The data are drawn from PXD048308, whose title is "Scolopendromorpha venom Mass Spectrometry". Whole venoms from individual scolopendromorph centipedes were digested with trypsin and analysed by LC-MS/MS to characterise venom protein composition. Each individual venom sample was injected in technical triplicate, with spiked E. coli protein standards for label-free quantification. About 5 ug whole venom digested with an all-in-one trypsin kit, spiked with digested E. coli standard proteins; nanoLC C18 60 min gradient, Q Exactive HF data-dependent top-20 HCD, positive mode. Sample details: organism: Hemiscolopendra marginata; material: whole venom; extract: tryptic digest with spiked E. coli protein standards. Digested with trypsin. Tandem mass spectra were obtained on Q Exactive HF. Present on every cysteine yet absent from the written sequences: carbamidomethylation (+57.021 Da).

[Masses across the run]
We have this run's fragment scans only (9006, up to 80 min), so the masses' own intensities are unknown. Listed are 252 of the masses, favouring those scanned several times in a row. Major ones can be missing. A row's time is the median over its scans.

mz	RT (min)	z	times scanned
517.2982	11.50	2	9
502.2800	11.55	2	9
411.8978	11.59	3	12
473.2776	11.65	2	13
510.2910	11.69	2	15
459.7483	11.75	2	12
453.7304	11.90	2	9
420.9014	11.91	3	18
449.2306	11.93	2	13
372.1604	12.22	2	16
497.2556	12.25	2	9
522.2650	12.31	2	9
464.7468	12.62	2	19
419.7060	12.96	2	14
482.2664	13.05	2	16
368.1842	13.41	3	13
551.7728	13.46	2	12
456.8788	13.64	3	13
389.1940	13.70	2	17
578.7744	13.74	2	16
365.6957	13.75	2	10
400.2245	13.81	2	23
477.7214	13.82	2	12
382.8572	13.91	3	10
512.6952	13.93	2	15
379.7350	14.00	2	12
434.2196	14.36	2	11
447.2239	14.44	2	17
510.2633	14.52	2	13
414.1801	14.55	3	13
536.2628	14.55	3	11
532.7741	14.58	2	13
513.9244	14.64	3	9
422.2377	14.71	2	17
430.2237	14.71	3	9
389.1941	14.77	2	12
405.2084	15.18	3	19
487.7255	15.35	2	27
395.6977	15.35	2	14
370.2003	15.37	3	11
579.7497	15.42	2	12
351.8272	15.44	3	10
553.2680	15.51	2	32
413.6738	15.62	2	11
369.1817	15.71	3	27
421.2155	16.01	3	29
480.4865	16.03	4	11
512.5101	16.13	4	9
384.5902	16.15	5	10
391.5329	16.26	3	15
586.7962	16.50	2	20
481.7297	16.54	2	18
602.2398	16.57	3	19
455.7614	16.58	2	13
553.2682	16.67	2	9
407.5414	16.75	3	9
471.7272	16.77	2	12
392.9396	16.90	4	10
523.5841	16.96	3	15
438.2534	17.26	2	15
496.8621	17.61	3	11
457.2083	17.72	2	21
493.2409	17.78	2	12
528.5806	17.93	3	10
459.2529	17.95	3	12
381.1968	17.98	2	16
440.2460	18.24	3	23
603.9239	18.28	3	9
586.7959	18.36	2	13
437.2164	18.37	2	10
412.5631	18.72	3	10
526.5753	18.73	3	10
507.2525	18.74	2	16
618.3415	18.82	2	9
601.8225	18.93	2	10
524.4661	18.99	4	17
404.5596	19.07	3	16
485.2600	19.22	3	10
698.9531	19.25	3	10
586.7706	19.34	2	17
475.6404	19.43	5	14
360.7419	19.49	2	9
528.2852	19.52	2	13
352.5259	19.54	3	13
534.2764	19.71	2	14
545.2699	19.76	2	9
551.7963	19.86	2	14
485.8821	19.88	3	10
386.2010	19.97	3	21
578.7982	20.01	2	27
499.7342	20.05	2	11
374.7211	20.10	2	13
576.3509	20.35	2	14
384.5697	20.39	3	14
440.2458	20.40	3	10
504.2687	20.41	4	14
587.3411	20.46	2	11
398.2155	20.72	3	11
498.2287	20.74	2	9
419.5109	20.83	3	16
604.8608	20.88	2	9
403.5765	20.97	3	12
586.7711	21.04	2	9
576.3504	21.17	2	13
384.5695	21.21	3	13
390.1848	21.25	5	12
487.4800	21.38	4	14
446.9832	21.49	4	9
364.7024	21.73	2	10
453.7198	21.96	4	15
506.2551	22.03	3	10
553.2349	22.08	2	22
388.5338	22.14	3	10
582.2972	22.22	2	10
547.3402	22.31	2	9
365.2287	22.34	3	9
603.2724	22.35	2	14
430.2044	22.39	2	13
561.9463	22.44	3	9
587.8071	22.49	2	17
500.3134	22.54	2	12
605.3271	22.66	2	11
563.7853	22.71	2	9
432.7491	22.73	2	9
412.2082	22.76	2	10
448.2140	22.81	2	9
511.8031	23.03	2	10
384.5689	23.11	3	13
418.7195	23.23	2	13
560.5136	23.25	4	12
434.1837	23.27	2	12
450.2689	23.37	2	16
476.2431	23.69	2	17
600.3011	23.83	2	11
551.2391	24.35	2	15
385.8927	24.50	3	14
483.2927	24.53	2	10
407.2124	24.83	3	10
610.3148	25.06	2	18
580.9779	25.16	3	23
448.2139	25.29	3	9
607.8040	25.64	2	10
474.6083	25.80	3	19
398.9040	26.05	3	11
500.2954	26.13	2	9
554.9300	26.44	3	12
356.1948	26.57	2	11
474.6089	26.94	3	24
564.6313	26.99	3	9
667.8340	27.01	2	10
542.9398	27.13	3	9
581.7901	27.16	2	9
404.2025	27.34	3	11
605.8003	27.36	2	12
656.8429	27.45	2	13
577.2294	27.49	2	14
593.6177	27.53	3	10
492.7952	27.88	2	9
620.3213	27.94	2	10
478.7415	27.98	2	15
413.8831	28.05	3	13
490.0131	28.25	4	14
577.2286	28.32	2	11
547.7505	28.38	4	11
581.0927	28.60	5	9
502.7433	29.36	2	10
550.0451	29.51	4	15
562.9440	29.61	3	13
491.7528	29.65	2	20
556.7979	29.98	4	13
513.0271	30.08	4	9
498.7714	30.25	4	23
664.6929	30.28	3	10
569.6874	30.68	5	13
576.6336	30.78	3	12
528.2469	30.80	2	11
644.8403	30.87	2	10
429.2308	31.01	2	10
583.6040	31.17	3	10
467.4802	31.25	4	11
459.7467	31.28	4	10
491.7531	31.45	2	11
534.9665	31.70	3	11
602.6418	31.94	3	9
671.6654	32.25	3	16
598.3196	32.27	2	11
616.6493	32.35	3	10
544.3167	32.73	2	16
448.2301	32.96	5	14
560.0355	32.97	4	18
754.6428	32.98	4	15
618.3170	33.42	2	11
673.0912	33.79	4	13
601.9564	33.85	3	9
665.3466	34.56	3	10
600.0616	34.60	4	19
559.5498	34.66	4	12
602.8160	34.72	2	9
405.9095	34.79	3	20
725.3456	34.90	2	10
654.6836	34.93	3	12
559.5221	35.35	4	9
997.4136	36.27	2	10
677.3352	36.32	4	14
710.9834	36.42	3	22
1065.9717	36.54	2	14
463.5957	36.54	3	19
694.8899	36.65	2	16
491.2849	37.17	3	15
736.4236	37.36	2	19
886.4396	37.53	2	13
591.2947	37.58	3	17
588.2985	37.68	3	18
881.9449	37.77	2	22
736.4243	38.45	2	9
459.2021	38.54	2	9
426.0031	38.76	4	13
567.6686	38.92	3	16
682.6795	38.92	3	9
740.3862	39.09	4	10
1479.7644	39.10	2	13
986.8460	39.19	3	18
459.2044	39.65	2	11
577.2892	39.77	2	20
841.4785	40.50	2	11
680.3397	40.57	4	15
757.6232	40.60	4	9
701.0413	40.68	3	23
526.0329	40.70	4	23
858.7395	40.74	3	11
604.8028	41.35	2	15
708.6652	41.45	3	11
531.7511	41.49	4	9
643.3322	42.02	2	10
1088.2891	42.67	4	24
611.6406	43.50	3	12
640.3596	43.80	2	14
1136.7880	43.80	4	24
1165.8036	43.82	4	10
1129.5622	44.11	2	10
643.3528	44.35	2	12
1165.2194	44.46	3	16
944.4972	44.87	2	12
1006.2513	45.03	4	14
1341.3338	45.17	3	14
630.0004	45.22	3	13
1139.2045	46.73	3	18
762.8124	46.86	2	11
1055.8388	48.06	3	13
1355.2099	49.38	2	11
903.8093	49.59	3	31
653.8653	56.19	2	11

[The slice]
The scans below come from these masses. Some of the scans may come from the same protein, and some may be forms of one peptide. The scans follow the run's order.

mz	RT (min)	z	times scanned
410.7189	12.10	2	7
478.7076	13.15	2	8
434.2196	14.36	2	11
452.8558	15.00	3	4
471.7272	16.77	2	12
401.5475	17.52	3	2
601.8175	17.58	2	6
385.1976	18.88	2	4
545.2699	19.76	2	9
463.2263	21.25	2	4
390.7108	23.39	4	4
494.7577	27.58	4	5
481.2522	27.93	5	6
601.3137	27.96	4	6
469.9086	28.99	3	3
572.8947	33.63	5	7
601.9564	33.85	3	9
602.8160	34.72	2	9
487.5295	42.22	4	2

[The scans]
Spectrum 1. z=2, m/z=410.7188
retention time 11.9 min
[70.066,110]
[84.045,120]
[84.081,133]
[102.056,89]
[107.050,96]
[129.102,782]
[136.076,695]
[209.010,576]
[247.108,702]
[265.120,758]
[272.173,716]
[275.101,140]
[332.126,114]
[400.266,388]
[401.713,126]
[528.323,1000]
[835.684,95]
Identified fragments:
y2 272.173
y3 400.266
y5 528.323
b2-H2O 275.101
b3-H2O 332.126
a1 102.056
a2 265.120
precursor-H2O++ 401.713
imm. P 70.066
imm. E-H2O 84.045
imm. K-NH3 84.081
imm. Y 136.076
Top hit: EYGAKPR, 95%
Protein: Venom protein (A0A646QEX9, Hemiscolopendra marginata)

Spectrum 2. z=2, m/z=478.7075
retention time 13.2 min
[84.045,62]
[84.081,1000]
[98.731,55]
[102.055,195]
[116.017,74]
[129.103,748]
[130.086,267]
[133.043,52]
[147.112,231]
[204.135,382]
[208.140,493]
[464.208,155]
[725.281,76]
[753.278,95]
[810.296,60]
Identified fragments:
y1 147.112
y2 204.135
b3 464.208
b5 753.278
b6 810.296
y1-H2O 129.103
y1-NH3 130.086
a5 725.281
imm. E-H2O 84.045
imm. K-NH3 84.081
imm. E 102.055
imm. C(cam) 133.043
Top hit: RFCCEGK, 98%
Protein: Cysteine-rich venom protein (A0A646QDZ8, Hemiscolopendra marginata)

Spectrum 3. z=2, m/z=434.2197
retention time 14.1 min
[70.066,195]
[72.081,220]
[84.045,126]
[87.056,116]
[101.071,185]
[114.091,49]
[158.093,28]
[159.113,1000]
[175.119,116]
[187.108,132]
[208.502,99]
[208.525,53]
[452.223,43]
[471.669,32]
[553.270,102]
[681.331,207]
Identified fragments:
y1 175.119
y3 452.223
y4 553.270
y5 681.331
b2 187.108
y1-NH3 158.093
a2 159.113
imm. V 72.081
imm. Q-NH3 84.045
imm. N 87.056
imm. Q 101.071
Top hit: SVQTNYR, 99%
Protein: Venom protein (A0A646QI50, Hemiscolopendra marginata)

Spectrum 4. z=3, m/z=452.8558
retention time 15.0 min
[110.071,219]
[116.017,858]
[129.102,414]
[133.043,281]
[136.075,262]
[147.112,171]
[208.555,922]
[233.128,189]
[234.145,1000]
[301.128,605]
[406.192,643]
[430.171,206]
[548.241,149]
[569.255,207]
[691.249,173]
Identified fragments:
y1 147.112
y2 234.145
y4 406.192
y5 569.255
b2 301.128
b3 430.171
b5 691.249
y1-H2O 129.102
imm. H 110.071
imm. C(cam) 133.043
imm. Y 136.075
Top hit: YHETCPYGDSK, 99%
Protein: Venom protein (A0A646QEX9, Hemiscolopendra marginata)

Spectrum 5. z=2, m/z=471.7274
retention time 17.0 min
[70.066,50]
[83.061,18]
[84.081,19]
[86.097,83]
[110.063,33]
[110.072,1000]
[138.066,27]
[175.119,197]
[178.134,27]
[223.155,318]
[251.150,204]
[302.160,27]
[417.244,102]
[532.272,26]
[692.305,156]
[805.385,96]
Identified fragments:
y1 175.119
y3 417.244
y4 532.272
y5 692.305
y6 805.385
b2 251.150
a2 223.155
imm. L/I 86.097
imm. H 110.072
Top hit: HLCDIER, 99%
Protein: Venom protein (A0A646QI50, Hemiscolopendra marginata)

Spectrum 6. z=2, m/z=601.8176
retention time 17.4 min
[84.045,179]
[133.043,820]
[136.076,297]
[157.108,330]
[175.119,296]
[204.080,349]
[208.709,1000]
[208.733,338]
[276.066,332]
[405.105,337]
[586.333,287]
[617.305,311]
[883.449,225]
Identified fragments:
y1 175.119
y5 586.333
y8 883.449
b5 617.305
y1-H2O 157.108
imm. E-H2O 84.045
imm. Y 136.076
Top hit: RYPAEPQVSR, 90%
Protein: Cysteine-rich venom protein (A0A646QDZ8, Hemiscolopendra marginata)

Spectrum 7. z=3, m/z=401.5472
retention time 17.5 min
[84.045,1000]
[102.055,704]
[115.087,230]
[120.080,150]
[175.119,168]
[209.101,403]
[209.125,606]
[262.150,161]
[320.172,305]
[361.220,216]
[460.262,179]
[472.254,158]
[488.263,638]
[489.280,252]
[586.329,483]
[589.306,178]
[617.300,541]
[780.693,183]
The same neutral mass as scan 6, at another charge and at about the same time. The peaks in common include that scan's b5, y1 and y5.
Identified fragments:
y1 175.119
y2 262.150
y3 361.220
y4 489.280
y5 586.329
b2 320.172
b4 488.263
b5 617.300
y4-NH3 472.254
a5 589.306
imm. E-H2O 84.045
imm. E 102.055
Top hit: RYPAEPQVSR, 99%
Protein: Cysteine-rich venom protein (A0A646QDZ8, Hemiscolopendra marginata)

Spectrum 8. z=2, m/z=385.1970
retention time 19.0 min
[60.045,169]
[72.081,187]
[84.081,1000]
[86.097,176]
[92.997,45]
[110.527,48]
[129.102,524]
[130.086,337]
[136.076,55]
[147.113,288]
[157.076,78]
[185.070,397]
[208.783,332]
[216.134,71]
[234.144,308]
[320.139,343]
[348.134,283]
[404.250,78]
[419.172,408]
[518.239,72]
Identified fragments: none
Top hit: unassigned

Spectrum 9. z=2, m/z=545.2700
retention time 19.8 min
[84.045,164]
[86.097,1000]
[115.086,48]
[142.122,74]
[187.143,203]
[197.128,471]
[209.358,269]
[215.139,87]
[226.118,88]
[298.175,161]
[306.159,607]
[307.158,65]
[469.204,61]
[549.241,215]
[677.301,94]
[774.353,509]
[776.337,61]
Identified fragments:
y2 306.159
y5 549.241
y6 677.301
y7 774.353
b2 215.139
b2-H2O 197.128
b3-H2O 298.175
a2 187.143
int. PQ 226.118
int. PQAGD 469.204
imm. Q-NH3 84.045
imm. L/I 86.097
Top hit: ITTPQAGDMR, 99%
Protein: Cysteine-rich venom protein (A0A646QDZ8, Hemiscolopendra marginata)

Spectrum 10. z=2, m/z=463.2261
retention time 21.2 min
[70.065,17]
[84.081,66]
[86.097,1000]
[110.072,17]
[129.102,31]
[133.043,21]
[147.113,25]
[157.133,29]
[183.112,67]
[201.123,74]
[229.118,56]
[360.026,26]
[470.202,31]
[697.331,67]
Identified fragments:
y1 147.113
y3 470.202
y6 697.331
b2 229.118
y1-H2O 129.102
a2 201.123
imm. K-NH3 84.081
imm. L/I 86.097
imm. C(cam) 133.043
Top hit: LDGGLCYK, 90%
Protein: Cysteine-rich venom protein (A0A646QDZ8, Hemiscolopendra marginata)

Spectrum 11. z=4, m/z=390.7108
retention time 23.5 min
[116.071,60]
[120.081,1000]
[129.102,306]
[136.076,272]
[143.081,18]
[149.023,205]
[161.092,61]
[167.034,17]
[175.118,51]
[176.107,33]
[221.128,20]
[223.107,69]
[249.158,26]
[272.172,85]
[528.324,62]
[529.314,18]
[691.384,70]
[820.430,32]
Identified fragments:
y1 175.118
y2 272.172
y5 528.324
y6 691.384
y7 820.430
a2 221.128
imm. F 120.081
imm. Y 136.076
Top hit: FTSYLKEYGAKPR, 90%
Protein: Venom protein (A0A646QEX9, Hemiscolopendra marginata)

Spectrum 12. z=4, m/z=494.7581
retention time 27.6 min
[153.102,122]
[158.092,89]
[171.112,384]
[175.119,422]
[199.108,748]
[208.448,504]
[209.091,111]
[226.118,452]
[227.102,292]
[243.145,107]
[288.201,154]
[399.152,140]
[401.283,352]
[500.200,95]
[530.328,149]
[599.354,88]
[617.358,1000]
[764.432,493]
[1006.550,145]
Identified fragments:
y1 175.119
y2 288.201
y3 401.283
y4 530.328
y5 617.358
y6 764.432
y8 1006.550
b2 199.108
b5 500.200
y1-NH3 158.092
y5-H2O 599.354
a2 171.112
int. PE-H2O 209.091
int. PE 227.102
int. NK 243.145
int. PEGD 399.152
Top hit: TPEGDENKVNKFSEILR, 99%
Protein: Venom protein (A0A646QEW7, Hemiscolopendra marginata)

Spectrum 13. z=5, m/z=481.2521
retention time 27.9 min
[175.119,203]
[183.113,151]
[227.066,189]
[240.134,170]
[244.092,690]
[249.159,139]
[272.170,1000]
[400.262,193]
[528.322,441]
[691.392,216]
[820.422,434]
Relative to scan 11, this peptide measures about 842.41 Da heavier. Recurring here: scan 11's y1, y2, y5, y6 and y7.
Identified fragments:
y1 175.119
y2 272.170
y3 400.262
y5 528.322
y6 691.392
y7 820.422
b2 244.092
b2-NH3 227.066
Top hit: DQVDKEKFTSYLKEYGAKPR, 90%
Protein: Venom protein (A0A646QEX9, Hemiscolopendra marginata)

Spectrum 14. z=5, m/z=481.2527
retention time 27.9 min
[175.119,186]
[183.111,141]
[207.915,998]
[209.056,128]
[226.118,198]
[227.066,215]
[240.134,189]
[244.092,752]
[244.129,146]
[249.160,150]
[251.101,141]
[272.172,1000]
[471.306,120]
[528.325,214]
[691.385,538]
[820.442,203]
The same precursor as scan 13 and at about the same time. Shared peaks include that scan's b2, y1, y2, y5 and y6.
Identified fragments:
y1 175.119
y2 272.172
y4 471.306
y5 528.325
y6 691.385
y7 820.442
b2 244.092
b2-NH3 227.066
int. DK 244.129
int. SY 251.101
Top hit: DQVDKEKFTSYLKEYGAKPR, 90%
Protein: Venom protein (A0A646QEX9, Hemiscolopendra marginata)

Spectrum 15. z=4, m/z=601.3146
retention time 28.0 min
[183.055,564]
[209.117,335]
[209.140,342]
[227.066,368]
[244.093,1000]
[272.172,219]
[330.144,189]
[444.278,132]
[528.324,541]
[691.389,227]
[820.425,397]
Same neutral mass as scan 14, in a different charge state and at about the same time. Shared peaks include scan 14's b2, y2, y5, y6 and y7.
Identified fragments:
y2 272.172
y5 528.324
y6 691.389
y7 820.425
b2 244.093
b2-NH3 227.066
Top hit: DQVDKEKFTSYLKEYGAKPR, 90%
Protein: Venom protein (A0A646QEX9, Hemiscolopendra marginata)

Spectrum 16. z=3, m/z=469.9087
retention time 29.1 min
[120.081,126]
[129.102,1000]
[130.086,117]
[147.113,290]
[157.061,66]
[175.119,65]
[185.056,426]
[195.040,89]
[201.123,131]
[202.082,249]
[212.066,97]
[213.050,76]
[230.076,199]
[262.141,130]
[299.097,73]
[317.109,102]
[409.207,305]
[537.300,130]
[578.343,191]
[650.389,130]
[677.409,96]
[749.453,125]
Identified fragments:
y1 147.113
y2 262.141
y3 409.207
y4 537.300
y5 650.389
y6 749.453
b2 230.076
b3 317.109
y1-H2O 129.102
y1-NH3 130.086
b2-H2O 212.066
b2-NH3 213.050
b3-H2O 299.097
a2 202.082
imm. F 120.081
Top hit: DNSNDIVLKFDK, 99%
Protein: Venom protein (A0A646QGT0, Hemiscolopendra marginata)

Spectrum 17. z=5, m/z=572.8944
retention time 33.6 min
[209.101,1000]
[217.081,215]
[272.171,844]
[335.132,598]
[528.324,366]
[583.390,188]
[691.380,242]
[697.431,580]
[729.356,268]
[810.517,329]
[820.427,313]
Compared with scan 11, the neutral mass is about 1300.62 Da heavier. The peaks in common include scan 11's y2, y5, y6 and y7.
Identified fragments:
y2 272.171
y5 528.324
y6 691.380
y7 820.427
b2 217.081
b6 729.356
Top hit: DTLRDQVDTEKFTSYLKEYGAKPR, 90%
Protein: Venom protein (A0A646QEX9, Hemiscolopendra marginata)

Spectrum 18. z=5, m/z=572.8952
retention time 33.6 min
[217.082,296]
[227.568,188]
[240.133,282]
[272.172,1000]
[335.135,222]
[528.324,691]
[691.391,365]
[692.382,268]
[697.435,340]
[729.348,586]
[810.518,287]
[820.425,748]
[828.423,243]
Same precursor as scan 17 and at about the same time. Shared peaks include that scan's b2, b6, y2, y5, y6 and y7.
Identified fragments:
y2 272.172
y5 528.324
y6 691.391
y7 820.425
b2 217.082
b6 729.348
b7 828.423
Top hit: DTLRDQVDTEKFTSYLKEYGAKPR, 90%
Protein: Venom protein (A0A646QEX9, Hemiscolopendra marginata)

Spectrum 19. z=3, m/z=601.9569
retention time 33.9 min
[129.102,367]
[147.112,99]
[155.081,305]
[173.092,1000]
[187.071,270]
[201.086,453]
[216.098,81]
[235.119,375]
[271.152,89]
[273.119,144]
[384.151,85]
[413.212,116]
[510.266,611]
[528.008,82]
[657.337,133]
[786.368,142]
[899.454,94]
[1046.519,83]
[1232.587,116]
Identified fragments:
y1 147.112
y3 413.212
y4 510.266
y5 657.337
y6 786.368
y7 899.454
y8 1046.519
y10 1232.587
b2 201.086
y1-H2O 129.102
a2 173.092
int. EG 187.071
int. SQ 216.098
int. PH 235.119
int. GSQ 273.119
Top hit: AEGSQVGEFLEFPHEK, 99%
Protein: Venom protein (A0A646QEW7, Hemiscolopendra marginata)

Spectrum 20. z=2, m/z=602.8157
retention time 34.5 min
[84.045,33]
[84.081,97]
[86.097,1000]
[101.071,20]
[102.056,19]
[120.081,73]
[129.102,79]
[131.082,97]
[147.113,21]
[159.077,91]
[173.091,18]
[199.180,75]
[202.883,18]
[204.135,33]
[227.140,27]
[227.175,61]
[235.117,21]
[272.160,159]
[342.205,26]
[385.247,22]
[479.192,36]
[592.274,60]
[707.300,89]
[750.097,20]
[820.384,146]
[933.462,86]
Identified fragments:
y1 147.113
y2 204.135
y4 479.192
y5 592.274
y6 707.300
y7 820.384
y8 933.462
b2 159.077
b3 272.160
b4 385.247
y1-H2O 129.102
a2 131.082
int. IL-CO 199.180
int. IL 227.175
int. LLD 342.205
imm. K-NH3 84.081
imm. L/I 86.097
Top hit: SAILLDLCDGK, 99%
Protein: Cysteine-rich venom protein (A0A646QDZ8, Hemiscolopendra marginata)

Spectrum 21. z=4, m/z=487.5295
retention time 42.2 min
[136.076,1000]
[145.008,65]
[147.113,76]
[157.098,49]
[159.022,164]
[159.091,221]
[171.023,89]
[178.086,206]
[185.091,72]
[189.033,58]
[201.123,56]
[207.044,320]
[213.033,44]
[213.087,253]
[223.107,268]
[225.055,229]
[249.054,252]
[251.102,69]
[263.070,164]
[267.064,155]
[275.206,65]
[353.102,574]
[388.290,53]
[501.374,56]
Identified fragments:
y1 147.113
y2 275.206
y3 388.290
y4 501.374
b2 251.102
a2 223.107
imm. Y 136.076
imm. W 159.091
Top hit: YSPDIIDKINTWLIKK, 90%
Protein: Venom protein (A0A646QE43, Hemiscolopendra marginata)

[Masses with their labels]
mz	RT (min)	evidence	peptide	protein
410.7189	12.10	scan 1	EYGAKPR	Venom protein (A0A646QEX9)
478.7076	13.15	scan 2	RFCCEGK	Cysteine-rich venom protein (A0A646QDZ8)
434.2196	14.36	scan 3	SVQTNYR	Venom protein (A0A646QI50)
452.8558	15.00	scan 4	YHETCPYGDSK	Venom protein (A0A646QEX9)
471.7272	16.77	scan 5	HLCDIER	Venom protein (A0A646QI50)
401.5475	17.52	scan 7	RYPAEPQVSR	Cysteine-rich venom protein (A0A646QDZ8)
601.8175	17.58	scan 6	RYPAEPQVSR	Cysteine-rich venom protein (A0A646QDZ8)
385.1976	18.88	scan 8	unknown	-
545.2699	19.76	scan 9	ITTPQAGDMR	Cysteine-rich venom protein (A0A646QDZ8)
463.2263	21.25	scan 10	LDGGLCYK	Cysteine-rich venom protein (A0A646QDZ8)
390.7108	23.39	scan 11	FTSYLKEYGAKPR	Venom protein (A0A646QEX9)
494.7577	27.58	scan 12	TPEGDENKVNKFSEILR	Venom protein (A0A646QEW7)
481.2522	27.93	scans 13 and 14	DQVDKEKFTSYLKEYGAKPR	Venom protein (A0A646QEX9)
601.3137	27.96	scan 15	DQVDKEKFTSYLKEYGAKPR	Venom protein (A0A646QEX9)
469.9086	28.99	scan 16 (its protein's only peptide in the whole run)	DNSNDIVLKFDK	Venom protein (A0A646QGT0) (rests on one peptide)
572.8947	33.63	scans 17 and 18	DTLRDQVDTEKFTSYLKEYGAKPR	Venom protein (A0A646QEX9)
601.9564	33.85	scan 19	AEGSQVGEFLEFPHEK	Venom protein (A0A646QEW7)
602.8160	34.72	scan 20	SAILLDLCDGK	Cysteine-rich venom protein (A0A646QDZ8)
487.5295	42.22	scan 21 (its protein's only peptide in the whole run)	YSPDIIDKINTWLIKK	Venom protein (A0A646QE43) (rests on one peptide)

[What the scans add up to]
- Scans 1, 4, 11, 13, 14, 15, 17 and 18: 5 peptides of Venom protein (A0A646QEX9, Hemiscolopendra marginata). These scans cover residues 152-175, 181-191 and 325-344 of its 527 residues.
- Scans 2, 6, 7, 9, 10 and 20: 5 peptides of Cysteine-rich venom protein (A0A646QDZ8, Hemiscolopendra marginata). These scans cover residues 76-86, 94-103, 131-140, 272-279 and 384-390 of its 520 residues.
- Scans 3 and 5: 2 peptides of Venom protein (A0A646QI50, Hemiscolopendra marginata). These scans cover residues 48-61 of its 165 residues.
- Scans 12 and 19: 2 peptides of Venom protein (A0A646QEW7, Hemiscolopendra marginata). These scans cover residues 145-177 of its 181 residues.